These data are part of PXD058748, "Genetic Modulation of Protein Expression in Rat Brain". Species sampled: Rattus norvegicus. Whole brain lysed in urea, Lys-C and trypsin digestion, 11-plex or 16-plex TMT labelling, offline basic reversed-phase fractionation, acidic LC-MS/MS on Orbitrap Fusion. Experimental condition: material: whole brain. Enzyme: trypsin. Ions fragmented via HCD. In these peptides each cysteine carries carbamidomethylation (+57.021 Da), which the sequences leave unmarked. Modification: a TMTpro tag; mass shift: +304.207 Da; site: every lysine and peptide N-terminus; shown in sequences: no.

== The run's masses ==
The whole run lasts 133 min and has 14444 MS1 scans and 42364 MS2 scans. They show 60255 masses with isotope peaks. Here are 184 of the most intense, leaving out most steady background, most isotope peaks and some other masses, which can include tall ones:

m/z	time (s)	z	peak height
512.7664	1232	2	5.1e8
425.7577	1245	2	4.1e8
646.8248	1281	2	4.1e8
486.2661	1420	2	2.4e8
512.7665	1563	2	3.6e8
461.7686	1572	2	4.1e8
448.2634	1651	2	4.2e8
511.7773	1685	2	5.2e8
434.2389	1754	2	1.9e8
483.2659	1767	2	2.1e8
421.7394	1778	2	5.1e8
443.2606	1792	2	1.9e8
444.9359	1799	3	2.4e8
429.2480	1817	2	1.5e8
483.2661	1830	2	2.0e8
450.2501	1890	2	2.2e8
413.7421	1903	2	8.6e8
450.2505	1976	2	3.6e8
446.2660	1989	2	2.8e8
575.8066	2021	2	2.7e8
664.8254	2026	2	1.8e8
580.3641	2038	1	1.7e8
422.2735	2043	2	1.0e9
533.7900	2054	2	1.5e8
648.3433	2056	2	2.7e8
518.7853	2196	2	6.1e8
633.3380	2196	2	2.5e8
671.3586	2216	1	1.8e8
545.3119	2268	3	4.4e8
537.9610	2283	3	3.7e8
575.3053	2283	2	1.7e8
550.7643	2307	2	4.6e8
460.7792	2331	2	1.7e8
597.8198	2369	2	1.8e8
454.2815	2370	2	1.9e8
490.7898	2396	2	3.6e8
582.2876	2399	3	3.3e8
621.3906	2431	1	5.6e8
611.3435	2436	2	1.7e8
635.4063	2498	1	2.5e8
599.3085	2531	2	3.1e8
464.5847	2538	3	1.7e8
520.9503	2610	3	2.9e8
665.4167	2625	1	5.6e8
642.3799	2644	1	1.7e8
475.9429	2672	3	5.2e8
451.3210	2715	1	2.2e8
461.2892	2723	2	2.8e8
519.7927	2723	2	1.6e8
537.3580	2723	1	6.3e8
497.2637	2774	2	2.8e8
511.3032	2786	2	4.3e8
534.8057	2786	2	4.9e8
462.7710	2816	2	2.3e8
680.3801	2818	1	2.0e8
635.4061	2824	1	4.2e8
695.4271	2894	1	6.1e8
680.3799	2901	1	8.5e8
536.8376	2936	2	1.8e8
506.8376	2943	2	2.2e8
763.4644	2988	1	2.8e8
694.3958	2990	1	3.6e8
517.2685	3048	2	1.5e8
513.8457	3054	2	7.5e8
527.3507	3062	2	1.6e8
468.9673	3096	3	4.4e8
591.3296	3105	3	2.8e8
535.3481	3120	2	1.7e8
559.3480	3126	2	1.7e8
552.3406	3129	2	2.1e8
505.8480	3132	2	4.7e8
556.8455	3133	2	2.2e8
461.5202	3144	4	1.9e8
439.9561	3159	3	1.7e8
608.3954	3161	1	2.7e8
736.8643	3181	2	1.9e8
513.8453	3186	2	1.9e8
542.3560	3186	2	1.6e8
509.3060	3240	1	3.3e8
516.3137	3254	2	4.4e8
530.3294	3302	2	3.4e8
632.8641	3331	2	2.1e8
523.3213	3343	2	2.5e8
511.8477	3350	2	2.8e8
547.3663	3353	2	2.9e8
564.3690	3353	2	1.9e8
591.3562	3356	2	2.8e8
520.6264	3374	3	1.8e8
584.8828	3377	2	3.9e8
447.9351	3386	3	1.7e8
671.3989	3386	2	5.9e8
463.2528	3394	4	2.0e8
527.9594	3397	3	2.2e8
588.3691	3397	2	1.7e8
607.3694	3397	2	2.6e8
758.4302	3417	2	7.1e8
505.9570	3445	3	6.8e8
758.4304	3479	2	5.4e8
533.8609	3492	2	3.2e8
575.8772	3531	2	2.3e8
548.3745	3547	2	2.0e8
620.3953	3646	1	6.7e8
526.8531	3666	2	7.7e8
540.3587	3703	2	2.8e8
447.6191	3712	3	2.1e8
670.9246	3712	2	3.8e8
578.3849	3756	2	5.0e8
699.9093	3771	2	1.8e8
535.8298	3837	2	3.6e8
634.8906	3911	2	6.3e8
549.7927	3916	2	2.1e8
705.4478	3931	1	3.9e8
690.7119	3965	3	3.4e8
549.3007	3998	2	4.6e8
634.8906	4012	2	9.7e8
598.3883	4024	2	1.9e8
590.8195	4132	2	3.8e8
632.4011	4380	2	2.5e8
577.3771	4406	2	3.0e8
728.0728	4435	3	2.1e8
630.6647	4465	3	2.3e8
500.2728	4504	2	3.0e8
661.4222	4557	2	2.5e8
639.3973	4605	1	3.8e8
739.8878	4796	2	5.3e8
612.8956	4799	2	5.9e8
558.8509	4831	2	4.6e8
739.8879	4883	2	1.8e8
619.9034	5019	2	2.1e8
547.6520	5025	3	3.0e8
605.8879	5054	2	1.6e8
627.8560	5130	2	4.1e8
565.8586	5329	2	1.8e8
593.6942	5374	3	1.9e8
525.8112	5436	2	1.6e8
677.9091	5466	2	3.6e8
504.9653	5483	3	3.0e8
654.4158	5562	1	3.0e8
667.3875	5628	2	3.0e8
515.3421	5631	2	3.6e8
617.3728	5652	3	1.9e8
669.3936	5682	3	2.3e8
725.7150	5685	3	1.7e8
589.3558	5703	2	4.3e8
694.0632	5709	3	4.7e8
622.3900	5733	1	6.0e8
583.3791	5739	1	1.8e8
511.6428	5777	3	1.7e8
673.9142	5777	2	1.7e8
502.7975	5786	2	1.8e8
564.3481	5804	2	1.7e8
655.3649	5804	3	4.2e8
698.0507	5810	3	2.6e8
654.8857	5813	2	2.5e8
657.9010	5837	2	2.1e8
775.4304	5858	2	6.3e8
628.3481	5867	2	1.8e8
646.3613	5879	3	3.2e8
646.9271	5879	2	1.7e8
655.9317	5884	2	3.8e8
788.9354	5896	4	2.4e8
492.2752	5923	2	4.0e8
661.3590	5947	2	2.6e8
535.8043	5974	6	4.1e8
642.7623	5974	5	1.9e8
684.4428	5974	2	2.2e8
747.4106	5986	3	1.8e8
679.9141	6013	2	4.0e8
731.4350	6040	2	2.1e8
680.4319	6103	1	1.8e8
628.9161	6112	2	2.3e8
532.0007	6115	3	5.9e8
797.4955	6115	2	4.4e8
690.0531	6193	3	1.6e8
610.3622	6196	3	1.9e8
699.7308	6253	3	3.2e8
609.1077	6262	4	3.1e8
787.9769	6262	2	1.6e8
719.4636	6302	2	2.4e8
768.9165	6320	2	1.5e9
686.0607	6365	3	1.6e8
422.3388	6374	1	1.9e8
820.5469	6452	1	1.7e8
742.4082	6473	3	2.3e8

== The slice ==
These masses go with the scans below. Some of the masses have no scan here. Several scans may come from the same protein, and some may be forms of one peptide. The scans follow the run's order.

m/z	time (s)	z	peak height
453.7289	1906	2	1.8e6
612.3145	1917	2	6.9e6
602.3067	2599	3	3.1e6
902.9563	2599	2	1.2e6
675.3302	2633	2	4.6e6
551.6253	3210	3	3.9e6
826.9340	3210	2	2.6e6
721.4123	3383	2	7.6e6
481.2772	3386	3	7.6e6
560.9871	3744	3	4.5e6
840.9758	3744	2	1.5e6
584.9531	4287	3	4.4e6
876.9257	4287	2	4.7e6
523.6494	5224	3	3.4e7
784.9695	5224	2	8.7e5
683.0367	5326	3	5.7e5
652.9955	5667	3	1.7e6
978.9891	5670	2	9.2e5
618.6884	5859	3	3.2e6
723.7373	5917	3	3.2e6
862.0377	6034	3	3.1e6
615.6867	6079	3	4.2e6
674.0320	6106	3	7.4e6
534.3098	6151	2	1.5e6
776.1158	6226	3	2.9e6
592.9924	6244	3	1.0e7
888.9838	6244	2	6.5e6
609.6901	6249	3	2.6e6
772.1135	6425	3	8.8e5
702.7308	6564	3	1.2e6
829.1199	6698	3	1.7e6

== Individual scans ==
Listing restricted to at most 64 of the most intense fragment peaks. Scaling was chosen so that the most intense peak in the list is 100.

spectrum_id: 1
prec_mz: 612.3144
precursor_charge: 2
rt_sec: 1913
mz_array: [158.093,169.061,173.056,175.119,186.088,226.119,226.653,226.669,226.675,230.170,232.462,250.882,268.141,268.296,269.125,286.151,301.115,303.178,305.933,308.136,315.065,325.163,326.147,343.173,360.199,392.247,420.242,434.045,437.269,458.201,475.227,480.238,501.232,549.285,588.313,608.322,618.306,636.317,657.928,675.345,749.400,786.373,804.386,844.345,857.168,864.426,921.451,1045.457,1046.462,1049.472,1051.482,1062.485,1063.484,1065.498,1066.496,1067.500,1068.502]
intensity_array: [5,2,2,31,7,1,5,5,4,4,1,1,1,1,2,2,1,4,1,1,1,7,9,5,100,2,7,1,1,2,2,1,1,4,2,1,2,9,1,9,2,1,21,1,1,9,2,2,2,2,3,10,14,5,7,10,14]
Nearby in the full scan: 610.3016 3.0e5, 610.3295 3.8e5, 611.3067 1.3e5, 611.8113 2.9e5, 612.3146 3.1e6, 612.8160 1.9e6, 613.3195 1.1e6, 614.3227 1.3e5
Peak identities: 175.12 -> y1 +R; 303.18 -> y2 +Q; 360.20 -> y3 +G; 475.23 -> y4 +D; 588.31 -> y5 +L; 675.35 -> y6 +S; 804.39 -> y7 +E; 420.24 -> b1 +D; 549.29 -> b2 +E; 636.32 -> b3 +S; 749.40 -> b4 +L; 864.43 -> b5 +D; 921.45 -> b6 +G; 158.09 -> y1-NH3; 286.15 -> y2-NH3; 343.17 -> y3-NH3; 458.20 -> y4-NH3; 786.37 -> y7-H2O; 618.31 -> b3-H2O; 392.25 -> a1; 608.32 -> a3; 173.06 -> internal DG; 186.09 -> internal GQ; 301.12 -> internal DGQ
Match: DESLDGQR (99%)
From: Thyroid hormone receptor interactor 4 (Trip4, A0ABK0LWZ7)

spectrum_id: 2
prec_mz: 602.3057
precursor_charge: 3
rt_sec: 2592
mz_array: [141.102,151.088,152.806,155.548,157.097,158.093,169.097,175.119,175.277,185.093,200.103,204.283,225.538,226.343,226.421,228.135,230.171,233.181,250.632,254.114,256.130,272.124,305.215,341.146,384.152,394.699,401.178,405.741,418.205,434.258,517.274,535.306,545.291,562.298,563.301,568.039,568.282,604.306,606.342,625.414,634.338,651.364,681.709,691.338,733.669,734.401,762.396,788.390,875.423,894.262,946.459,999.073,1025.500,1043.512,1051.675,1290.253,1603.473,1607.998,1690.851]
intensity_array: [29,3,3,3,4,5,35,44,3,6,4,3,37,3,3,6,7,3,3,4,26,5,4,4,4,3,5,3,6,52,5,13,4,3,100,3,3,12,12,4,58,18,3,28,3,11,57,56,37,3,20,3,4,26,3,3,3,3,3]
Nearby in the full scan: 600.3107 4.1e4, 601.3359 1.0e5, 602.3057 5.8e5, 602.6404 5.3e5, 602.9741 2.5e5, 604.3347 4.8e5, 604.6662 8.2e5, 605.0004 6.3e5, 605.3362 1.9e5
Peak identities: 175.12 -> y1 +R; 418.21 -> y3 +QD; 517.27 -> y4 +V; 604.31 -> y5 +S; 691.34 -> y6 +S; 788.39 -> y7 +P; 394.70 -> y7^2+; 875.42 -> y8 +S; 946.46 -> y9 +A; 1043.51 -> y10 +P; 434.26 -> b1 +E; 563.30 -> b2 +E; 634.34 -> b3 +A; 762.40 -> b4 +Q; 158.09 -> y1-NH3; 401.18 -> y3-NH3; 1025.50 -> y10-H2O; 545.29 -> b2-H2O; 535.31 -> a2; 606.34 -> a3; 734.40 -> a4; 141.10 -> internal PA-CO; 157.10 -> internal SP-CO; 169.10 -> internal PA; 185.09 -> internal SP; 200.10 -> internal AQ; 228.14 -> internal VQ; 254.11 -> internal SPS-H2O; 256.13 -> internal PAS; 272.12 -> internal SPS; 305.22 -> intact tag
Match: EEAQPASPSSVQDR (99%)
From: MIA SH3 domain ER export factor 3 (Mia3, A0ABK0LMS4)

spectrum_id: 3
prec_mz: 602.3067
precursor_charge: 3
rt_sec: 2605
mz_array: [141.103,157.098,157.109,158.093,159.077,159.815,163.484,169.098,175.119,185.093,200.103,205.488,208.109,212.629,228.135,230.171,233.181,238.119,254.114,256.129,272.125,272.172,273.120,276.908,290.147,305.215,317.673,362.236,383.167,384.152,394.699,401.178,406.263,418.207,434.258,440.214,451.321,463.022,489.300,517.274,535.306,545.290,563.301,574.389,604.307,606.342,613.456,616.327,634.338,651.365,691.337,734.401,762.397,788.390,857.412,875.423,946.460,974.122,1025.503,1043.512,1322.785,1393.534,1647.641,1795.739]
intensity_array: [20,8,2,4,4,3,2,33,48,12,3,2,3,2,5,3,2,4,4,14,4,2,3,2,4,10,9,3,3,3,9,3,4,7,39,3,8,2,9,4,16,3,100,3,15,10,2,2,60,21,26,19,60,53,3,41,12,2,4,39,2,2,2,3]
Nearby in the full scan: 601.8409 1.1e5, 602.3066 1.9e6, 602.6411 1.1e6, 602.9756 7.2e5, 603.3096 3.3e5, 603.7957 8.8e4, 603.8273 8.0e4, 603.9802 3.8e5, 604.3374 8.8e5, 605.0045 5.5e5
Same precursor as scan 2 and at about the same time. The peaks in common include scan 2's y4, y5, y6, y7, y7^2+, y8, y9 and y10.
Peak identities: 175.12 -> y1 +R; 290.15 -> y2 +D; 418.21 -> y3 +Q; 517.27 -> y4 +V; 604.31 -> y5 +S; 691.34 -> y6 +S; 788.39 -> y7 +P; 394.70 -> y7^2+; 875.42 -> y8 +S; 946.46 -> y9 +A; 1043.51 -> y10 +P; 434.26 -> b1 +E; 563.30 -> b2 +E; 634.34 -> b3 +A; 762.40 -> b4 +Q; 157.11 -> y1-H2O; 158.09 -> y1-NH3; 273.12 -> y2-NH3; 401.18 -> y3-NH3; 857.41 -> y8-H2O; 1025.50 -> y10-H2O; 545.29 -> b2-H2O; 616.33 -> b3-H2O; 406.26 -> a1; 535.31 -> a2; 606.34 -> a3; 734.40 -> a4; 141.10 -> internal PA-CO; 157.10 -> internal SP-CO; 159.08 -> internal AS; 169.10 -> internal PA; 185.09 -> internal SP; 200.10 -> internal AQ; 228.14 -> internal VQ; 238.12 -> internal PAS-H2O; 254.11 -> internal SPS-H2O; 256.13 -> internal PAS; 272.13 -> internal SPS; 440.21 -> internal PASPS; 305.22 -> intact tag
Match: EEAQPASPSSVQDR (99%)
From: MIA SH3 domain ER export factor 3 (Mia3, A0ABK0LMS4)

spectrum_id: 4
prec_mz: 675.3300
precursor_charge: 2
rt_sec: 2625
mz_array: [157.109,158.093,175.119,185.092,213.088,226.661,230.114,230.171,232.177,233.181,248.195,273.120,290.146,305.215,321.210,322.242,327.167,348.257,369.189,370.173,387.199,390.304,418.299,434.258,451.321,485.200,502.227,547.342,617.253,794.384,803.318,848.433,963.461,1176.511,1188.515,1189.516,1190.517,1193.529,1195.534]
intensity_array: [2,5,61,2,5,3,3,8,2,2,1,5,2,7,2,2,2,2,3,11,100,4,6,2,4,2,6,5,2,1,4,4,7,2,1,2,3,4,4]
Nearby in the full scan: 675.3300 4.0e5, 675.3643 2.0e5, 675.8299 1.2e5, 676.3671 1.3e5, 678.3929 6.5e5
Peak identities: 175.12 -> y1 +R; 290.15 -> y2 +D; 387.20 -> y3 +P; 502.23 -> y4 +D; 617.25 -> y5 +D; 803.32 -> y7 +GE; 418.30 -> b1 +L; 547.34 -> b2 +E; 848.43 -> b5 +GED; 963.46 -> b6 +D; 157.11 -> y1-H2O; 158.09 -> y1-NH3; 273.12 -> y2-NH3; 369.19 -> y3-H2O; 370.17 -> y3-NH3; 485.20 -> y4-NH3; 390.30 -> a1; 185.09 -> internal DP-CO; 213.09 -> internal DP; 305.22 -> intact tag
Match: LEGEDDPDR (99%)
From: Chromogranin-A (Chga, P10354)

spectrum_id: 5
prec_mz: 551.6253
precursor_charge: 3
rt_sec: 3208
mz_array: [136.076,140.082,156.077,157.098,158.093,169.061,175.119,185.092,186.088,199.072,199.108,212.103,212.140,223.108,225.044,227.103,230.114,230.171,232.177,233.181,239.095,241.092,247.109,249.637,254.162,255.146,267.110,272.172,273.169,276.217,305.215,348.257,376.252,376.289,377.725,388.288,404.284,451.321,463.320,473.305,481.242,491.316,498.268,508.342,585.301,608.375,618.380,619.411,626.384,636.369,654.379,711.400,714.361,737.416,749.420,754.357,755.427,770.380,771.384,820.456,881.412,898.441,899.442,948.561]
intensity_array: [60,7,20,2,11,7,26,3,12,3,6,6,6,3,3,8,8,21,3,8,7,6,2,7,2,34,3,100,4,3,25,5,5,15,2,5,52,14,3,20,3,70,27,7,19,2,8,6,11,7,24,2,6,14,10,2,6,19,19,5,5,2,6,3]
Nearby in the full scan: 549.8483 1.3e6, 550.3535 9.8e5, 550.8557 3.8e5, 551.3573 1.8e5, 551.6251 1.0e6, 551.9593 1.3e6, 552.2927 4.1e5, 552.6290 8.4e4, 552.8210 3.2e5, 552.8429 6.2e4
Peak identities: 175.12 -> y1 +R; 272.17 -> y2 +P; 498.27 -> y4 +PE; 249.64 -> y4^2+; 585.30 -> y5 +S; 770.38 -> y7 +GQ; 898.44 -> y8 +Q; 404.28 -> b1 +V; 491.32 -> b2 +S; 654.38 -> b3 +Y; 755.43 -> b4 +T; 158.09 -> y1-NH3; 254.16 -> y2-H2O; 255.15 -> y2-NH3; 481.24 -> y4-NH3; 881.41 -> y8-NH3; 473.31 -> b2-H2O; 636.37 -> b3-H2O; 737.42 -> b4-H2O; 376.29 -> a1; 463.32 -> a2; 626.38 -> a3; 157.10 -> internal SP-CO; 185.09 -> internal SP; 186.09 -> internal QG; 199.11 -> internal PE-CO; 212.10 -> internal TQ-H2O; 227.10 -> internal PE; 230.11 -> internal TQ; 136.08 -> imm Y; 305.22 -> intact tag
Match: VSYTQGQSPEPR (99%)
From: UPF0598 protein C8orf82 homolog (Q642A4)

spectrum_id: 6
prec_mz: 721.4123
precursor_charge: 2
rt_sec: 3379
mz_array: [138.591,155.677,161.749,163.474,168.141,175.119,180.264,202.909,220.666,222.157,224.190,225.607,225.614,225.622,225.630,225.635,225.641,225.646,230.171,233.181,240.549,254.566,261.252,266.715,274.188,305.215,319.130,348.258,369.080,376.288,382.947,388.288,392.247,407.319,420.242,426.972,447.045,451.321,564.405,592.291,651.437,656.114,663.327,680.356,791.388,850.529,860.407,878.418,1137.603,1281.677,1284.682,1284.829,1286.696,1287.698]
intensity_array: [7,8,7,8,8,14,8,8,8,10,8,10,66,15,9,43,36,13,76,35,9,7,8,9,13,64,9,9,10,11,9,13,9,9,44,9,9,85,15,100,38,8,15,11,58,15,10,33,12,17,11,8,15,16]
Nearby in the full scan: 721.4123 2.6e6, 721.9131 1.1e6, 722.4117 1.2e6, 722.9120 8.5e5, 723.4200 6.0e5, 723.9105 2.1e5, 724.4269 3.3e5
Peak identities: 451.32 -> y1 +K; 564.41 -> y2 +L; 651.44 -> y3 +S; 850.53 -> y5 +AQ; 420.24 -> b1 +D; 592.29 -> b3 +GD; 663.33 -> b4 +A; 791.39 -> b5 +Q; 878.42 -> b6 +S; 860.41 -> b6-H2O; 392.25 -> a1; 305.22 -> intact tag
Match: DGDAQSLK (98%)
From: Ubiquitin carboxyl-terminal hydrolase 15 (Usp15, Q9R085)

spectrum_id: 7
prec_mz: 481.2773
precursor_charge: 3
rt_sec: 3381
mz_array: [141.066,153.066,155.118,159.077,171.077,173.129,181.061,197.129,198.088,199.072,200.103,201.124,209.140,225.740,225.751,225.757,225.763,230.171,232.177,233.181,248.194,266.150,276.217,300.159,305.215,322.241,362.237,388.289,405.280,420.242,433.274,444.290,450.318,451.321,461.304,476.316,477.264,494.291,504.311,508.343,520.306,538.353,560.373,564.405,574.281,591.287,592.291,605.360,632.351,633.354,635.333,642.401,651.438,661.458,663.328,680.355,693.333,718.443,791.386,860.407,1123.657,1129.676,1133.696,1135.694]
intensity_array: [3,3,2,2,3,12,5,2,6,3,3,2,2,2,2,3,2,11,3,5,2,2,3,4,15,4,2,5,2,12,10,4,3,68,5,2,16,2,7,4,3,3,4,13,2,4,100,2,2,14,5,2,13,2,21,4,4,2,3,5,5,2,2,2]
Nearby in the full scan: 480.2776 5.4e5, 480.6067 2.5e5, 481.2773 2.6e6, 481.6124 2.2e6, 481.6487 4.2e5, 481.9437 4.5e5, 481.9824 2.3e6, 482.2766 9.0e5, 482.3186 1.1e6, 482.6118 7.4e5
Same neutral mass as scan 6, in a different charge state and at about the same time. The peaks in common include scan 6's b1, b3, b4, b5, y1, y2 and y3.
Peak identities: 451.32 -> y1 +K; 564.41 -> y2 +L; 651.44 -> y3 +S; 420.24 -> b1 +D; 477.26 -> b2 +G; 592.29 -> b3 +D; 663.33 -> b4 +A; 791.39 -> b5 +Q; 574.28 -> b3-H2O; 860.41 -> b6-H2O; 635.33 -> a4; 173.13 -> internal SL-CO; 200.10 -> internal AQ; 201.12 -> internal SL; 305.22 -> intact tag
Match: DGDAQSLK (99%)
From: Ubiquitin carboxyl-terminal hydrolase 15 (Usp15, Q9R085)

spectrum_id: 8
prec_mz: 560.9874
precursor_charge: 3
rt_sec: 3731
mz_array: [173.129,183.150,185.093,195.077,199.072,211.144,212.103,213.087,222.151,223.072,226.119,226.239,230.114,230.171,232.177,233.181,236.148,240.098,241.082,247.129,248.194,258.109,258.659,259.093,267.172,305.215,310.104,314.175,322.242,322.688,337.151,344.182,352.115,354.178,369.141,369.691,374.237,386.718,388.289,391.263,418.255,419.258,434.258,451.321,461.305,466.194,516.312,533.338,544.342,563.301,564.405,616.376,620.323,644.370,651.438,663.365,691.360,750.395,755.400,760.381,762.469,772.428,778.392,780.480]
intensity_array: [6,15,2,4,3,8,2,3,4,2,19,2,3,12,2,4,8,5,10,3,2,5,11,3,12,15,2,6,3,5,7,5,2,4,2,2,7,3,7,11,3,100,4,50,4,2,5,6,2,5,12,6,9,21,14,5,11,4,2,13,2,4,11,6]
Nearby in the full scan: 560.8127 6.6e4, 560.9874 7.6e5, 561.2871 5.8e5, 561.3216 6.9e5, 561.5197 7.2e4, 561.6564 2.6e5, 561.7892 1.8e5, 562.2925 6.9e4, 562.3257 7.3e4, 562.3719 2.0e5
Peak identities: 451.32 -> y1 +K; 564.41 -> y2 +L; 651.44 -> y3 +S; 780.48 -> y4 +E; 419.26 -> b1 +N; 516.31 -> b2 +P; 644.37 -> b3 +Q; 772.43 -> b4 +Q; 762.47 -> y4-H2O; 755.40 -> b4-NH3; 391.26 -> a1; 616.38 -> a3; 226.12 -> internal PQ; 230.11 -> internal QE-CO; 240.10 -> internal QE-H2O; 241.08 -> internal EE-H2O; 258.11 -> internal QE; 259.09 -> internal EE; 354.18 -> internal PQQ; 305.22 -> intact tag
Match: NPQQEESLK (99%)
From: BAG cochaperone 2 (Bag2, A0ABK0LSR0)

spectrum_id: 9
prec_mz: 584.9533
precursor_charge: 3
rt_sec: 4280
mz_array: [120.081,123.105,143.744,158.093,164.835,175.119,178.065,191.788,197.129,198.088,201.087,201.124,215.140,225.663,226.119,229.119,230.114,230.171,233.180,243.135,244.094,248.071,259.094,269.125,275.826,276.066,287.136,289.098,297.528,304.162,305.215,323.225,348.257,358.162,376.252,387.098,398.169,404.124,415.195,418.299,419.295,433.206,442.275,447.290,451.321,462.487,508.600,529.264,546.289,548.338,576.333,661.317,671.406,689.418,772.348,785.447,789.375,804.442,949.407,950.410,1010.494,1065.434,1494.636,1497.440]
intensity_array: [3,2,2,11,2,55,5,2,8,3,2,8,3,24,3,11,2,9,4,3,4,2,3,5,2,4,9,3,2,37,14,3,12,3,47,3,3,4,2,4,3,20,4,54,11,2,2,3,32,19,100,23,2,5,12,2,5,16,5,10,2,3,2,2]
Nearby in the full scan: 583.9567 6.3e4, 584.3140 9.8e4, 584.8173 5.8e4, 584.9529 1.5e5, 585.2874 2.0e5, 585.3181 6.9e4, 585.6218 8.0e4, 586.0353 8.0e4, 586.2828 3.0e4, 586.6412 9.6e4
Peak identities: 175.12 -> y1 +R; 304.16 -> y2 +E; 433.21 -> y3 +E; 546.29 -> y4 +I; 661.32 -> y5 +D; 789.38 -> y6 +Q; 949.41 -> y7 +C; 376.25 -> b1 +A; 447.29 -> b2 +A; 576.33 -> b3 +E; 689.42 -> b4 +I; 804.44 -> b5 +D; 158.09 -> y1-NH3; 287.14 -> y2-NH3; 415.20 -> y3-H2O; 529.26 -> y4-NH3; 772.35 -> y6-NH3; 671.41 -> b4-H2O; 348.26 -> a1; 419.30 -> a2; 548.34 -> a3; 201.09 -> internal AE; 201.12 -> internal ID-CO; 215.14 -> internal EI-CO; 229.12 -> internal ID; 243.14 -> internal EI; 244.09 -> internal QD; 248.07 -> internal DC-CO; 259.09 -> internal EE; 276.07 -> internal DC; 289.10 -> internal CQ; 358.16 -> internal EID; 404.12 -> internal DCQ; 305.22 -> intact tag
Match: AAEIDCQDIEER (99%)
From: Spectrin beta chain (LOC314251, A6HCB4)

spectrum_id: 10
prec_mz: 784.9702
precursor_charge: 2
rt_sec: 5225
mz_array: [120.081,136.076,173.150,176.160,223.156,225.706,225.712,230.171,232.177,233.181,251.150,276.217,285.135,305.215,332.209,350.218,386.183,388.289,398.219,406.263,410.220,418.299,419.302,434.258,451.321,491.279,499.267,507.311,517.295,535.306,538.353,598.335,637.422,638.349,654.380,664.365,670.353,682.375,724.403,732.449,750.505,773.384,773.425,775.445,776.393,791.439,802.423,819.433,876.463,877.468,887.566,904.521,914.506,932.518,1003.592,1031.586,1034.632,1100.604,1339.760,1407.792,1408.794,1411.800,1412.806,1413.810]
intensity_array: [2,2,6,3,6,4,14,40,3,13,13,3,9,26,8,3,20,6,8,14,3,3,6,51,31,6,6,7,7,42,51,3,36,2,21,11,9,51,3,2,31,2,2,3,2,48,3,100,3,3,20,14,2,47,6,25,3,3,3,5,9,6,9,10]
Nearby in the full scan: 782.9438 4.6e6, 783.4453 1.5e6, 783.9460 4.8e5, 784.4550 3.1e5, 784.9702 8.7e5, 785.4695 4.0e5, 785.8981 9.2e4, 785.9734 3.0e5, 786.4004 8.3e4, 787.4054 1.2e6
Peak identities: 451.32 -> y1 +K; 538.35 -> y2 +S; 637.42 -> y3 +V; 750.51 -> y4 +L; 887.57 -> y5 +H; 1034.63 -> y6 +F; 434.26 -> b1 +E; 535.31 -> b2 +T; 682.38 -> b3 +F; 819.43 -> b4 +H; 410.22 -> b4^2+; 932.52 -> b5 +L; 1031.59 -> b6 +V; 517.30 -> b2-H2O; 664.37 -> b3-H2O; 914.51 -> b5-H2O; 1100.60 -> b7-H2O; 406.26 -> a1; 507.31 -> a2; 654.38 -> a3; 791.44 -> a4; 904.52 -> a5; 1003.59 -> a6; 223.16 -> internal HL-CO; 251.15 -> internal HL; 285.14 -> internal FH; 350.22 -> internal HLV; 386.18 -> internal TFH; 398.22 -> internal FHL; 499.27 -> internal TFHL; 120.08 -> imm F; 305.22 -> intact tag
Match: ETFHLVSK (99%)
From: Adaptor related protein complex 3 subunit sigma 1 (Ap3s1, A0ABK0LFZ5)

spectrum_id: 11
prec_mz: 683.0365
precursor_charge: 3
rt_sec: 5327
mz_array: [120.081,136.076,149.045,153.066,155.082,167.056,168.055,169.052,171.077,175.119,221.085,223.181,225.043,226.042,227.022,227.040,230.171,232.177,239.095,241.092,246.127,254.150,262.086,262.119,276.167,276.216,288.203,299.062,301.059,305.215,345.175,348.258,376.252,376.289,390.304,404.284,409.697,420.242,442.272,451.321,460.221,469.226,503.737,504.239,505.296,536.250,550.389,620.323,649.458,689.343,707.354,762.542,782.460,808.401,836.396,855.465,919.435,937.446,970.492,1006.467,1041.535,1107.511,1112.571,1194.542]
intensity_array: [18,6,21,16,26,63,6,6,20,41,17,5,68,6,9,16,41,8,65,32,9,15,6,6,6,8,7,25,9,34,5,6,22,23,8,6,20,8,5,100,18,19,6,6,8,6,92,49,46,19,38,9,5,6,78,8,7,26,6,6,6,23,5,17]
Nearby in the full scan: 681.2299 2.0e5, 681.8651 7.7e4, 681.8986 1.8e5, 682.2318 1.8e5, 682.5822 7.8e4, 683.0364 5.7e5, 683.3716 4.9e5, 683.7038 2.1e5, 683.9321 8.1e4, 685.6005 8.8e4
Peak identities: 451.32 -> y1 +K; 550.39 -> y2 +V; 649.46 -> y3 +V; 762.54 -> y4 +I; 376.25 -> b1 +A; 505.30 -> b2 +E; 620.32 -> b3 +D; 707.35 -> b4 +S; 836.40 -> b5 +E; 937.45 -> b6 +T; 689.34 -> b4-H2O; 919.44 -> b6-H2O; 1006.47 -> b7-H2O; 1107.51 -> b8-H2O; 348.26 -> a1; 808.40 -> a5; 305.22 -> intact tag
Match: AEDSETSTCIVVK (99%)
From: Prolyl endopeptidase-like (Prepl, Q5HZA6)

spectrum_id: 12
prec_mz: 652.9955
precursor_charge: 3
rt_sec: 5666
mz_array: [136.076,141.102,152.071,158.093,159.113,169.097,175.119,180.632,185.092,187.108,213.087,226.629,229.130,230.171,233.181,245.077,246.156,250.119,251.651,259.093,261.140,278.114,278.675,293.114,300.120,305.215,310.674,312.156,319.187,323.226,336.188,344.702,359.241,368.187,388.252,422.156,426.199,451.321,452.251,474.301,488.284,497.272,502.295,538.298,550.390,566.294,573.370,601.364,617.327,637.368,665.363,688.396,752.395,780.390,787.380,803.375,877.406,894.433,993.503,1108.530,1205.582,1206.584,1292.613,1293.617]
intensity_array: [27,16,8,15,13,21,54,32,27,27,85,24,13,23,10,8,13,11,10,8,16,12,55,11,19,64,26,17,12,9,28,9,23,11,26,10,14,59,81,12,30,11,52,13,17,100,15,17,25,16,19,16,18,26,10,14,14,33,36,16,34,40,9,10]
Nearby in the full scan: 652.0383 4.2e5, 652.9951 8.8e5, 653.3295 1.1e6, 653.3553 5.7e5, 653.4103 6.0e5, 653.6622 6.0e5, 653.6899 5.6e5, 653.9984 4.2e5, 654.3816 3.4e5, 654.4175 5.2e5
Peak identities: 175.12 -> y1 +R; 246.16 -> y2 +A; 359.24 -> y3 +L; 488.28 -> y4 +E; 617.33 -> y5 +E; 780.39 -> y6 +Y; 894.43 -> y7 +N; 993.50 -> y8 +V; 1108.53 -> y9 +D; 1205.58 -> y10 +P; 1292.61 -> y11 +S; 452.25 -> b1 +M[Oxidation]; 566.29 -> b2 +N; 665.36 -> b3 +V; 752.40 -> b4 +S; 158.09 -> y1-NH3; 229.13 -> y2-NH3; 877.41 -> y7-NH3; 502.30 -> b2-CH4SO; 601.36 -> b3-CH4SO; 688.40 -> b4-CH4SO; 538.30 -> a2; 637.37 -> a3; 300.12 -> internal SPD; 312.16 -> internal PDV; 422.16 -> internal YEE; 426.20 -> internal PDVN; 136.08 -> imm Y; 305.22 -> intact tag; 1206.58 -> y10 13C; 1293.62 -> y11 13C
Match: M[Oxidation]NVSPDVNYEELAR (99%)
From: 26S proteasome regulatory subunit 6A (Psmc3, Q63569)

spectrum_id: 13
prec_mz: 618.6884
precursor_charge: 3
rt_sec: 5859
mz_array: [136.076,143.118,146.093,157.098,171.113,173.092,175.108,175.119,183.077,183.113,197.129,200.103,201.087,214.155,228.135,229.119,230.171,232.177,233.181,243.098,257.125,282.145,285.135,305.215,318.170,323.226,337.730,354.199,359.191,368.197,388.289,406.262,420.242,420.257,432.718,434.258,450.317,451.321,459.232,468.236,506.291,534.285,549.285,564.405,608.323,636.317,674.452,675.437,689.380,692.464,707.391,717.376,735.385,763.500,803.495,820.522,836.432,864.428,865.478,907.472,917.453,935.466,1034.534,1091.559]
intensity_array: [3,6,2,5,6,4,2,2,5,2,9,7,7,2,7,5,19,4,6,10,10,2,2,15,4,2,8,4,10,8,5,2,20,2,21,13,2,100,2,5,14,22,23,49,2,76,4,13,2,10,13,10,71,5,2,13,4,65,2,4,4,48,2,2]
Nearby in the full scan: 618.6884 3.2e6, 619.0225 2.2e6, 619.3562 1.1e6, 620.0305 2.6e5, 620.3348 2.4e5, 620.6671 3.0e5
Peak identities: 451.32 -> y1 +K; 564.41 -> y2 +L; 692.46 -> y3 +Q; 763.50 -> y4 +A; 820.52 -> y5 +G; 434.26 -> b1 +E; 549.29 -> b2 +D; 636.32 -> b3 +S; 735.39 -> b4 +V; 864.43 -> b5 +E; 935.47 -> b6 +A; 1034.53 -> b7 +V; 1091.56 -> b8 +G; 674.45 -> y3-H2O; 675.44 -> y3-NH3; 803.50 -> y5-NH3; 717.38 -> b4-H2O; 917.45 -> b6-H2O; 406.26 -> a1; 608.32 -> a3; 707.39 -> a4; 836.43 -> a5; 907.47 -> a6; 143.12 -> internal AV-CO; 157.10 -> internal VG; 171.11 -> internal AV; 173.09 -> internal EA-CO; 183.08 -> internal EA-H2O; 200.10 -> internal AQ; 201.09 -> internal EA; 228.14 -> internal AVG; 229.12 -> internal VE; 257.13 -> internal GAQ; 305.22 -> intact tag
Match: EDSVEAVGAQLK (99%)
From: Phosphatidylinositol 3-kinase regulatory subunit beta (Pik3r2, Q63788)

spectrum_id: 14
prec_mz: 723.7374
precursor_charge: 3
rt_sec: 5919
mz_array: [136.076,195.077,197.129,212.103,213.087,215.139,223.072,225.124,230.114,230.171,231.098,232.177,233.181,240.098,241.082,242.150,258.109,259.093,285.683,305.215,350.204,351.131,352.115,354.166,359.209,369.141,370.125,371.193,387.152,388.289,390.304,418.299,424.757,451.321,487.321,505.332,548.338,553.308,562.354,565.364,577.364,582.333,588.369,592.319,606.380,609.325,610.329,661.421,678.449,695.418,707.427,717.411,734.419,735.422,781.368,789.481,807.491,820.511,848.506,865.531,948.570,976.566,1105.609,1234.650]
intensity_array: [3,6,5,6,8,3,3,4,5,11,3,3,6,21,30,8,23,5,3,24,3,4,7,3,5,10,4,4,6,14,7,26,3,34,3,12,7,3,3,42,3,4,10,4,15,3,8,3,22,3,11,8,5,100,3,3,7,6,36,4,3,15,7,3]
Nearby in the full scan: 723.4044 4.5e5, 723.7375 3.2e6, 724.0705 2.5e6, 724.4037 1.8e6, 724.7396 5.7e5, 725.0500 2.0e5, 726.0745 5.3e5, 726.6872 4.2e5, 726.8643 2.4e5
Peak identities: 451.32 -> y1 +K; 565.36 -> y2 +N; 678.45 -> y3 +L; 807.49 -> y4 +E; 418.30 -> b1 +L; 505.33 -> b2 +S; 606.38 -> b3 +T; 735.42 -> b4 +E; 848.51 -> b5 +L; 976.57 -> b6 +Q; 1105.61 -> b7 +E; 1234.65 -> b8 +E; 548.34 -> y2-NH3; 661.42 -> y3-NH3; 789.48 -> y4-H2O; 487.32 -> b2-H2O; 588.37 -> b3-H2O; 717.41 -> b4-H2O; 390.30 -> a1; 707.43 -> a4; 820.51 -> a5; 948.57 -> a6; 213.09 -> internal TE-H2O; 230.11 -> internal QE-CO; 231.10 -> internal TE; 240.10 -> internal QE-H2O; 241.08 -> internal EE-H2O; 242.15 -> internal LQ; 258.11 -> internal QE; 259.09 -> internal EE; 369.14 -> internal QEE-H2O; 371.19 -> internal ELQ; 387.15 -> internal QEE; 305.22 -> intact tag
Match: LSTELQEEQELNK (99%)
From: BRCA1-associated protein (Brap, A6J1D1)

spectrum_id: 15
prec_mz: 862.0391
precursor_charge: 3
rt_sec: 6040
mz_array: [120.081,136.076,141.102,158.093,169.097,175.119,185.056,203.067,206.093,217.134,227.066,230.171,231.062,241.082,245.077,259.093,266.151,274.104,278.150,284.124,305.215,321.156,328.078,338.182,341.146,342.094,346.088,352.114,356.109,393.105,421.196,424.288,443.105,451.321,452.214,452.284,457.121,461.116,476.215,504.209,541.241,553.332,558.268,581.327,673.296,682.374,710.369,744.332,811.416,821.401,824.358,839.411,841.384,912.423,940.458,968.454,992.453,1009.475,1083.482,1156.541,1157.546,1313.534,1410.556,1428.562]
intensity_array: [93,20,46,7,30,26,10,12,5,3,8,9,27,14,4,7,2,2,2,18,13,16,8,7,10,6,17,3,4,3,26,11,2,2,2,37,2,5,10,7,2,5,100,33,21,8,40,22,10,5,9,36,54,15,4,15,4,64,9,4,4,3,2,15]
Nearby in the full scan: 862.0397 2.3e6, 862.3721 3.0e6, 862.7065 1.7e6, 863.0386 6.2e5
Peak identities: 175.12 -> y1 +R; 338.18 -> y2 +Y; 558.27 -> y4 +GY; 673.30 -> y5 +D; 744.33 -> y6 +A; 841.38 -> y7 +P; 421.20 -> y7^2+; 912.42 -> y8 +A; 1009.48 -> y9 +P; 1156.54 -> y10 +F; 452.28 -> b1 +F; 581.33 -> b2 +E; 710.37 -> b3 +E; 839.41 -> b4 +E; 968.45 -> b5 +E; 1083.48 -> b6 +D; 1313.53 -> b8 +DD; 1428.56 -> b9 +D; 158.09 -> y1-NH3; 321.16 -> y2-NH3; 541.24 -> y4-NH3; 824.36 -> y7-NH3; 992.45 -> y9-NH3; 821.40 -> b4-H2O; 1410.56 -> b9-H2O; 424.29 -> a1; 553.33 -> a2; 682.37 -> a3; 811.42 -> a4; 940.46 -> a5; 141.10 -> internal PA-CO; 169.10 -> internal PA; 203.07 -> internal DD-CO; 227.07 -> internal ED-H2O; 231.06 -> internal DD; 241.08 -> internal EE-H2O; 245.08 -> internal ED; 259.09 -> internal EE; 266.15 -> internal PAP; 284.12 -> internal PAD; 341.15 -> internal PADG; 346.09 -> internal DDD; 452.21 -> internal PAPAD; 461.12 -> internal DDDD; 504.21 -> internal PADGY; 120.08 -> imm F; 136.08 -> imm Y; 305.22 -> intact tag; 1157.55 -> y10 13C
Match: FEEEEDDDDFPAPADGYYR (99%)
From: Synaptic vesicle glycoprotein 2A (Sv2a, Q02563)

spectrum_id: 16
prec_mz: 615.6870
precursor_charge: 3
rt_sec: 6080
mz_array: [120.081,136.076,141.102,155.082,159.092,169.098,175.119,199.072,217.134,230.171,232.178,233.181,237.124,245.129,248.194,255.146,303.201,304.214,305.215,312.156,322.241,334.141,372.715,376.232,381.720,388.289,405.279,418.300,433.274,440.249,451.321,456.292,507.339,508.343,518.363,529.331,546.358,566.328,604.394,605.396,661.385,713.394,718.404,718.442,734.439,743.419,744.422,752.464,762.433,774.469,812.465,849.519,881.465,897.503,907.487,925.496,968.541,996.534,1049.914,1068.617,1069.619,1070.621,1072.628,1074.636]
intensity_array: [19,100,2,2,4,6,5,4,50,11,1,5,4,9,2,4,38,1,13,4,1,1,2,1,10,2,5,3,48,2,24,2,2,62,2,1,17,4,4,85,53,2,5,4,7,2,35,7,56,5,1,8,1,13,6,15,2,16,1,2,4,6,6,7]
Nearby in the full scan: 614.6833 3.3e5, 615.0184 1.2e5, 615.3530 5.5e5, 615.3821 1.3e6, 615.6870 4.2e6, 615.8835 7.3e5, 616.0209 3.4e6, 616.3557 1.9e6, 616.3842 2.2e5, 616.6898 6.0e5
Peak identities: 451.32 -> y1 +K; 508.34 -> y2 +G; 605.40 -> y3 +P; 303.20 -> y3^2+; 752.46 -> y4 +F; 849.52 -> y5 +P; 433.27 -> b1 +Q; 546.36 -> b2 +L; 661.39 -> b3 +D; 762.43 -> b4 +T; 925.50 -> b5 +Y; 996.53 -> b6 +A; 529.33 -> b2-NH3; 744.42 -> b4-H2O; 907.49 -> b5-H2O; 405.28 -> a1; 518.36 -> a2; 734.44 -> a4; 897.50 -> a5; 968.54 -> a6; 141.10 -> internal AP-CO; 155.08 -> internal PG; 169.10 -> internal AP; 217.13 -> internal PF-CO; 245.13 -> internal PF; 120.08 -> imm F; 136.08 -> imm Y; 305.22 -> intact tag
Match: QLDTYAPFPGK (99%)
From: Nucleoporin 205 (Nup205, A0A8I5ZJ67)

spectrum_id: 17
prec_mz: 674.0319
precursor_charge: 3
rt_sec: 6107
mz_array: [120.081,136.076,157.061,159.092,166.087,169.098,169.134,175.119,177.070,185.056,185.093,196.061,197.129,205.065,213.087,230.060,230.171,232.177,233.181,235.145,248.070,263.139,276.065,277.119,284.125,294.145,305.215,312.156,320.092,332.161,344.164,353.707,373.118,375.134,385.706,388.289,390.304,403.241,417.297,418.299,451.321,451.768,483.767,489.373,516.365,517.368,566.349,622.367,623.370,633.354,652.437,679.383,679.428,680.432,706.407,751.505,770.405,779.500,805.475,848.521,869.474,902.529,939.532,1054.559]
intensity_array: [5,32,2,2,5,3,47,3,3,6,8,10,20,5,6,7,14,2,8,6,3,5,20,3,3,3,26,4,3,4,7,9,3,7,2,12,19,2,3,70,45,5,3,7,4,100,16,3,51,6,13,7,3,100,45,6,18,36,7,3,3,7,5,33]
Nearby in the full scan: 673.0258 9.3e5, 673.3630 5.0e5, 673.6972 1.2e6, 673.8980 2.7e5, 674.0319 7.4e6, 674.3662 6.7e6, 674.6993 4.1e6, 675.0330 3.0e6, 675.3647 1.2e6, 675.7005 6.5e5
Peak identities: 451.32 -> y1 +K; 566.35 -> y2 +D; 623.37 -> y3 +G; 770.41 -> y4 +M[Oxidation]; 385.71 -> y4^2+; 869.47 -> y5 +V; 483.77 -> y6^2+ +P; 418.30 -> b1 +L; 517.37 -> b2 +V; 680.43 -> b3 +Y; 779.50 -> b4 +V; 939.53 -> b5 +C; 1054.56 -> b6 +D; 706.41 -> y4-CH4SO; 353.71 -> y4-CH4SO^2+; 805.48 -> y5-CH4SO; 902.53 -> y6-CH4SO; 451.77 -> y6-CH4SO^2+; 390.30 -> a1; 489.37 -> a2; 652.44 -> a3; 751.51 -> a4; 169.13 -> internal PV-CO; 177.07 -> internal M[Oxidation]G-CO; 185.09 -> internal DP-CO; 197.13 -> internal PV; 205.07 -> internal M[Oxidation]G; 213.09 -> internal DP; 235.15 -> internal VY-CO; 248.07 -> internal CD-CO; 263.14 -> internal VY; 276.07 -> internal CD; 312.16 -> internal DPV; 320.09 -> internal M[Oxidation]GD; 344.16 -> internal PVM[Oxidation]; 373.12 -> internal CDP; 375.13 -> internal VCD; 136.08 -> imm Y; 305.22 -> intact tag
Match: LVYVCDPVM[Oxidation]GDK (99%)
From: Pyridoxal kinase (Pdxk, O35331)

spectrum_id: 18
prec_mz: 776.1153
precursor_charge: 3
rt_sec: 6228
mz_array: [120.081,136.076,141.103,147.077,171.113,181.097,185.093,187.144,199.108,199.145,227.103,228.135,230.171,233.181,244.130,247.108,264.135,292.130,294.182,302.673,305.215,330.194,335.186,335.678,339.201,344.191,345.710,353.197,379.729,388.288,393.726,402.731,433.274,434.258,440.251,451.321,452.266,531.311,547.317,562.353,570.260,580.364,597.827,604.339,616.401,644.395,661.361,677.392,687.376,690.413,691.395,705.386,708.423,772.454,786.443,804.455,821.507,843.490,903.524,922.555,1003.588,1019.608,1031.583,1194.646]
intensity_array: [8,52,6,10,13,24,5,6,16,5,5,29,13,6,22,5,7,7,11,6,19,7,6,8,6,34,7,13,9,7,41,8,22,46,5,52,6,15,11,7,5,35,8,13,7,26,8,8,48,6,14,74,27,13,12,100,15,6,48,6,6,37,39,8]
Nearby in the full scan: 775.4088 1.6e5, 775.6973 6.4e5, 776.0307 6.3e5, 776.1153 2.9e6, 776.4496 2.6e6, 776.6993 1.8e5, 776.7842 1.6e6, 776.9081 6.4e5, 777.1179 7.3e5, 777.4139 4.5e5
Peak identities: 451.32 -> y1 +K; 580.36 -> y2 +E; 708.42 -> y3 +Q; 821.51 -> y4 +L; 922.56 -> y5 +T; 1019.61 -> y6 +P; 433.27 -> b1 +Q; 547.32 -> b2 +N; 604.34 -> b3 +G; 705.39 -> b4 +T; 804.46 -> b5 +V; 903.52 -> b6 +V; 1031.58 -> b7 +Q; 1194.65 -> b8 +Y; 562.35 -> y2-H2O; 690.41 -> y3-H2O; 691.40 -> y3-NH3; 345.71 -> y3-H2O^2+; 687.38 -> b4-H2O; 786.44 -> b5-H2O; 677.39 -> a4; 1003.59 -> a7; 171.11 -> internal PT-CO; 181.10 -> internal PT-H2O; 199.11 -> internal PT; 199.15 -> internal VV; 228.14 -> internal VQ; 264.14 -> internal QY-CO; 292.13 -> internal QY; 440.25 -> internal PTLQ; 136.08 -> imm Y; 305.22 -> intact tag
Match: QNGTVVQYLPTLQEK (99%)
From: Nucleoporin 214 (Nup214, D4ACK1)

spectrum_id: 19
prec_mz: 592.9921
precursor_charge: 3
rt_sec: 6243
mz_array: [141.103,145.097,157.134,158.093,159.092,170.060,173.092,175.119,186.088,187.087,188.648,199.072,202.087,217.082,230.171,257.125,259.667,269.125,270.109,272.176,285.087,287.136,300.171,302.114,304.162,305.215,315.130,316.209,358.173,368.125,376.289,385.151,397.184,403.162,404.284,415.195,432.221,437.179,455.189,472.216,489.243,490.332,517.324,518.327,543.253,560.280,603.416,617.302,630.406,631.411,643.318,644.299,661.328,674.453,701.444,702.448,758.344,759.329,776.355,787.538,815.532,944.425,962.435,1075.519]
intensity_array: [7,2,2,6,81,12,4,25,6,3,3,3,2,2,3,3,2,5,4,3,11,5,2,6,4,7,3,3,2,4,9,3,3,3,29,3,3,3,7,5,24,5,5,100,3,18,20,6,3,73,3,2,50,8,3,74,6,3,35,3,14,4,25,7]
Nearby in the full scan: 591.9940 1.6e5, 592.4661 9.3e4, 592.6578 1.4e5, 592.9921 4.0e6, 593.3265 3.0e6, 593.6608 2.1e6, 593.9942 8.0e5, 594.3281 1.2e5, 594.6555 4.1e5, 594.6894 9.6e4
Peak identities: 175.12 -> y1 +R; 304.16 -> y2 +E; 432.22 -> y3 +Q; 489.24 -> y4 +G; 560.28 -> y5 +A; 661.33 -> y6 +T; 776.36 -> y7 +D; 962.44 -> y8 +W; 1075.52 -> y9 +I; 404.28 -> b1 +V; 518.33 -> b2 +N; 631.41 -> b3 +L; 702.45 -> b4 +A; 815.53 -> b5 +I; 158.09 -> y1-NH3; 287.14 -> y2-NH3; 415.20 -> y3-NH3; 472.22 -> y4-NH3; 543.25 -> y5-NH3; 643.32 -> y6-H2O; 644.30 -> y6-NH3; 758.34 -> y7-H2O; 759.33 -> y7-NH3; 944.43 -> y8-H2O; 376.29 -> a1; 490.33 -> a2; 603.42 -> a3; 674.45 -> a4; 787.54 -> a5; 145.10 -> internal TA-CO; 173.09 -> internal TA; 186.09 -> internal GQ; 199.07 -> internal DT-H2O; 217.08 -> internal DT; 257.13 -> internal AGQ; 272.18 -> internal IW-CO; 300.17 -> internal IW; 302.11 -> internal WD; 315.13 -> internal GQE; 358.17 -> internal TAGQ; 385.15 -> internal WDT-H2O; 403.16 -> internal WDT; 159.09 -> imm W; 305.22 -> intact tag
Match: VNLAIWDTAGQER (99%)
From: Ras-related protein Rab-21 (Rab21, Q6AXT5)

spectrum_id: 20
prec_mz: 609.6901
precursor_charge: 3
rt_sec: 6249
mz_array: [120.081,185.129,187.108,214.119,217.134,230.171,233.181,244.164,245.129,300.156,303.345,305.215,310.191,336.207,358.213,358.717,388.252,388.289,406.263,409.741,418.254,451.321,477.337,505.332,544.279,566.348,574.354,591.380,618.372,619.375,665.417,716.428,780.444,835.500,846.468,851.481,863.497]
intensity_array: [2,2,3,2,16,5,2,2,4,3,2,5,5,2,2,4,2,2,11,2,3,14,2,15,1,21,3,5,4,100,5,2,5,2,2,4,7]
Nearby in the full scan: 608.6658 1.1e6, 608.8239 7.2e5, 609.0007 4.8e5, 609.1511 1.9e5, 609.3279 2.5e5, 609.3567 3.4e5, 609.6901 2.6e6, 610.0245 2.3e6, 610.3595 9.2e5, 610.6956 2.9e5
Peak identities: 451.32 -> y1 +K; 566.35 -> y2 +D; 665.42 -> y3 +V; 780.44 -> y4 +D; 851.48 -> y5 +A; 406.26 -> b1 +T; 505.33 -> b2 +V; 619.38 -> b3 +N; 716.43 -> b4 +P; 863.50 -> b5 +F; 846.47 -> b5-NH3; 477.34 -> a2; 591.38 -> a3; 835.50 -> a5; 185.13 -> internal LA; 214.12 -> internal VN; 217.13 -> internal PF-CO; 245.13 -> internal PF; 300.16 -> internal LAD; 358.21 -> internal PFL; 544.28 -> internal PFLAD; 120.08 -> imm F; 305.22 -> intact tag
Match: TVNPFLADVDK (99%)
From: Cytoskeleton-associated protein 5 (Ckap5, A0A8I6ALB1)

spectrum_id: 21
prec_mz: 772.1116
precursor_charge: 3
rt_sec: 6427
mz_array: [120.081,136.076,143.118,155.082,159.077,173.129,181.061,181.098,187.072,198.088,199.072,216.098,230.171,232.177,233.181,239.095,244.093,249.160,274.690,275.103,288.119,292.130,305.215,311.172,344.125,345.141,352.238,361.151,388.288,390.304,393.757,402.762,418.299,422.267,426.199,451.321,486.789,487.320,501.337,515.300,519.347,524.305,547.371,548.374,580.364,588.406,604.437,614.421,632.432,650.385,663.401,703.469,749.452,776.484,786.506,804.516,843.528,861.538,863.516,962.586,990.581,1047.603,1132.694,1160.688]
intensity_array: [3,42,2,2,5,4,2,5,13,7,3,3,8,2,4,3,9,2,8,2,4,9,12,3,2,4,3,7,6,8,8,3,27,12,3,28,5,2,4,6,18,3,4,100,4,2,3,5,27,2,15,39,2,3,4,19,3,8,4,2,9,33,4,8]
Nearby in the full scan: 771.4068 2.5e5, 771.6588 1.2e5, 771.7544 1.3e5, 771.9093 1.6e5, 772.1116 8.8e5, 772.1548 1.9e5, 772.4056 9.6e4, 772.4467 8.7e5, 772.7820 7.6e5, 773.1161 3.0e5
Peak identities: 451.32 -> y1 +K; 548.37 -> y2 +P; 274.69 -> y2^2+; 663.40 -> y3 +D; 776.48 -> y4 +I; 863.52 -> y5 +S; 418.30 -> b1 +I; 519.35 -> b2 +T; 632.43 -> b3 +L; 703.47 -> b4 +A; 804.52 -> b5 +T; 861.54 -> b6 +G; 990.58 -> b7 +E; 1047.60 -> b8 +G; 1160.69 -> b9 +L; 501.34 -> b2-H2O; 614.42 -> b3-H2O; 786.51 -> b5-H2O; 843.53 -> b6-H2O; 390.30 -> a1; 604.44 -> a3; 962.59 -> a7; 1132.69 -> a9; 159.08 -> internal TG; 187.07 -> internal GE; 198.09 -> internal QS-H2O; 216.10 -> internal QS; 244.09 -> internal GEG; 288.12 -> internal TGE; 292.13 -> internal YQ; 345.14 -> internal TGEG; 136.08 -> imm Y; 305.22 -> intact tag
Match: ITLATGEGLYQSIDPK (99%)
From: Rieske domain-containing protein (Rfesd, A6I4F6)

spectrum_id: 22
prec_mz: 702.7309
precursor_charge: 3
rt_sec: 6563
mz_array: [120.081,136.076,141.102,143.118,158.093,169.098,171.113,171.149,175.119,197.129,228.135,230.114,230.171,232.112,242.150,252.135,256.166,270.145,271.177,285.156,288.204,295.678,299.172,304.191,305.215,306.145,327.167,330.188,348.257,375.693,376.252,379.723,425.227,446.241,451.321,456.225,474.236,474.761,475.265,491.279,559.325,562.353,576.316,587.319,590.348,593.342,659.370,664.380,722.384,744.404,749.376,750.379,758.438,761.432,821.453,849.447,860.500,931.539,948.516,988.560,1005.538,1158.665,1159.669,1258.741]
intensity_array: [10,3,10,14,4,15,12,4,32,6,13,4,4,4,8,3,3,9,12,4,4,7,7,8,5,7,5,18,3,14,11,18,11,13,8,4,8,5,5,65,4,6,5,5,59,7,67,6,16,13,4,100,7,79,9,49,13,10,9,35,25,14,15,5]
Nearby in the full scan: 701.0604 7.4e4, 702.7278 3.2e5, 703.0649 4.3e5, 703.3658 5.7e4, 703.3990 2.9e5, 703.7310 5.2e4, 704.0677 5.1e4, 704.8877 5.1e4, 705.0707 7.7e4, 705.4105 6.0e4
Peak identities: 175.12 -> y1 +R; 288.20 -> y2 +L; 593.34 -> y5 +TGF; 664.38 -> y6 +A; 761.43 -> y7 +P; 860.50 -> y8 +V; 931.54 -> y9 +A; 988.56 -> y10 +G; 1158.67 -> y12 +GI; 376.25 -> b1 +A; 491.28 -> b2 +D; 590.35 -> b3 +V; 750.38 -> b4 +C; 849.45 -> b5 +V; 948.52 -> b6 +V; 1005.54 -> b7 +G; 158.09 -> y1-NH3; 271.18 -> y2-NH3; 475.27 -> y4-NH3; 576.32 -> y5-NH3; 744.40 -> y7-NH3; 348.26 -> a1; 562.35 -> a3; 722.38 -> a4; 821.45 -> a5; 141.10 -> internal PA-CO; 143.12 -> internal GI-CO; 169.10 -> internal PA; 171.11 -> internal GI; 197.13 -> internal VP; 228.14 -> internal GIG; 230.11 -> internal ATG; 242.15 -> internal IGA; 252.14 -> internal PAT-H2O; 256.17 -> internal VVG; 270.15 -> internal PAT; 299.17 -> internal GIGA; 306.15 -> internal TGF; 327.17 -> internal PATG; 474.24 -> internal PATGF; 587.32 -> internal PATGFL; 120.08 -> imm F; 305.22 -> intact tag; 1159.67 -> y12 13C
Match: ADVCVVGIGAVPATGFLR (99%)
From: Apoptosis-inducing factor 3 (Aifm3, D3ZF03)

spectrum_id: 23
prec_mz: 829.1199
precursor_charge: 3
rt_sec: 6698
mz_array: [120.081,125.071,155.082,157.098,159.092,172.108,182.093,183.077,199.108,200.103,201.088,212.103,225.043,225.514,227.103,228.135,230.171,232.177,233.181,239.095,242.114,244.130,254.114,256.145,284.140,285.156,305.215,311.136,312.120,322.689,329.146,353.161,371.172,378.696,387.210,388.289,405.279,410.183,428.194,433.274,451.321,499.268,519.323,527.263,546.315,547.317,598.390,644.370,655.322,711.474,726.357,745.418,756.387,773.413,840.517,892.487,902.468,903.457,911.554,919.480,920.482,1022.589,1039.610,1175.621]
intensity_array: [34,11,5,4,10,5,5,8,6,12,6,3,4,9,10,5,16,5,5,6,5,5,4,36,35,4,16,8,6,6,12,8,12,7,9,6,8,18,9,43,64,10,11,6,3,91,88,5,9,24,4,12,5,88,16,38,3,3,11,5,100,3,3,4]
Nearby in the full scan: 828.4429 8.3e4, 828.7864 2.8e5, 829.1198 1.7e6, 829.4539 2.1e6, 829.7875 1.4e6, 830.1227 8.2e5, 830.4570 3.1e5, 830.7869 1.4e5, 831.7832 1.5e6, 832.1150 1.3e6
Peak identities: 451.32 -> y1 +K; 598.39 -> y2 +F; 711.47 -> y3 +I; 840.52 -> y4 +E; 911.55 -> y5 +A; 1039.61 -> y6 +Q; 433.27 -> b1 +Q; 547.32 -> b2 +N; 644.37 -> b3 +P; 773.41 -> b4 +E; 920.48 -> b5 +F; 1022.59 -> y6-NH3; 756.39 -> b4-NH3; 902.47 -> b5-H2O; 903.46 -> b5-NH3; 405.28 -> a1; 519.32 -> a2; 745.42 -> a4; 892.49 -> a5; 157.10 -> internal GV; 172.11 -> internal QA-CO; 183.08 -> internal AE-H2O; 199.11 -> internal PE-CO; 200.10 -> internal QA; 201.09 -> internal AE; 212.10 -> internal NP; 227.10 -> internal PE; 228.14 -> internal VQ; 244.13 -> internal SGV; 256.15 -> internal PW-CO; 284.14 -> internal PW; 285.16 -> internal GVQ; 311.14 -> internal QAE-H2O; 329.15 -> internal QAE; 353.16 -> internal PWS-H2O; 371.17 -> internal PWS; 428.19 -> internal PWSG; 527.26 -> internal PWSGV; 655.32 -> internal PWSGVQ; 120.08 -> imm F; 159.09 -> imm W; 305.22 -> intact tag
Match: QNPEFPWSGVQAEIFK (99%)
From: Tubulin tyrosine ligase like 12 (Ttll12, D4A1Q9)

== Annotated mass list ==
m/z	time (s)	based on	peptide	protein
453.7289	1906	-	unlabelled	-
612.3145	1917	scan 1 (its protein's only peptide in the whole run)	DESLDGQR	Trip4 (rests on one peptide)
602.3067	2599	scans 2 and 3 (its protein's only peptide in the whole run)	EEAQPASPSSVQDR	Mia3 (rests on one peptide)
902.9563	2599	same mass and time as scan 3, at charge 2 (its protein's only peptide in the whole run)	EEAQPASPSSVQDR	Mia3 (rests on one peptide)
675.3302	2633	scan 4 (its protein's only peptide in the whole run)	LEGEDDPDR	Chga (rests on one peptide)
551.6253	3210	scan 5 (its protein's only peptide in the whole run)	VSYTQGQSPEPR	UPF0598 protein C8orf82 homolog (Q642A4) (rests on one peptide)
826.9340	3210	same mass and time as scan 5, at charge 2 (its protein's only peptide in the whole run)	VSYTQGQSPEPR	UPF0598 protein C8orf82 homolog (Q642A4) (rests on one peptide)
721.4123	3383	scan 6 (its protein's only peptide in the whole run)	DGDAQSLK	Usp15 (rests on one peptide)
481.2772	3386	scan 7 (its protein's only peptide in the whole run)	DGDAQSLK	Usp15 (rests on one peptide)
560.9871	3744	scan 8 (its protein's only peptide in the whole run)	NPQQEESLK	Bag2 (rests on one peptide)
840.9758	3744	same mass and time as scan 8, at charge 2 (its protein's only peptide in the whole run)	NPQQEESLK	Bag2 (rests on one peptide)
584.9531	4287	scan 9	AAEIDCQDIEER	Spectrin beta chain (A6HCB4)
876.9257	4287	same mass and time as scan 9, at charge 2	AAEIDCQDIEER	Spectrin beta chain (A6HCB4)
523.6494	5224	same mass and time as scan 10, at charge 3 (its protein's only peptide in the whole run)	ETFHLVSK	Ap3s1 (rests on one peptide)
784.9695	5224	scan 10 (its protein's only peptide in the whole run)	ETFHLVSK	Ap3s1 (rests on one peptide)
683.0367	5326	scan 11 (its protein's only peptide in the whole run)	AEDSETSTCIVVK	Prepl (rests on one peptide)
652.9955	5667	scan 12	M[Oxidation]NVSPDVNYEELAR	Psmc3
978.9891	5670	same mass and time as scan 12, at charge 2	M[Oxidation]NVSPDVNYEELAR	Psmc3
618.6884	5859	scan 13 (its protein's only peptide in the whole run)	EDSVEAVGAQLK	Pik3r2 (rests on one peptide)
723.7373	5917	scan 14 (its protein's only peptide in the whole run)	LSTELQEEQELNK	Brap (rests on one peptide)
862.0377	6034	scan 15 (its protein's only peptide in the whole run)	FEEEEDDDDFPAPADGYYR	Sv2a (rests on one peptide)
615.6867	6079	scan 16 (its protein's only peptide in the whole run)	QLDTYAPFPGK	Nup205 (rests on one peptide)
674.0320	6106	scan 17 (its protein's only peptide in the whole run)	LVYVCDPVM[Oxidation]GDK	Pdxk (rests on one peptide)
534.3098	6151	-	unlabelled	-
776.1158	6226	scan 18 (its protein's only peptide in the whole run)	QNGTVVQYLPTLQEK	Nup214 (rests on one peptide)
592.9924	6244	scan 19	VNLAIWDTAGQER	Rab21
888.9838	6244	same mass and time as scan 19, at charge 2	VNLAIWDTAGQER	Rab21
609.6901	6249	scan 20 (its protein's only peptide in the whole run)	TVNPFLADVDK	Ckap5 (rests on one peptide)
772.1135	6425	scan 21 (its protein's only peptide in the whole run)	ITLATGEGLYQSIDPK	Rfesd (rests on one peptide)
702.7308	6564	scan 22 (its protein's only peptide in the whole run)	ADVCVVGIGAVPATGFLR	Aifm3 (rests on one peptide)
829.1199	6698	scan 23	QNPEFPWSGVQAEIFK	Ttll12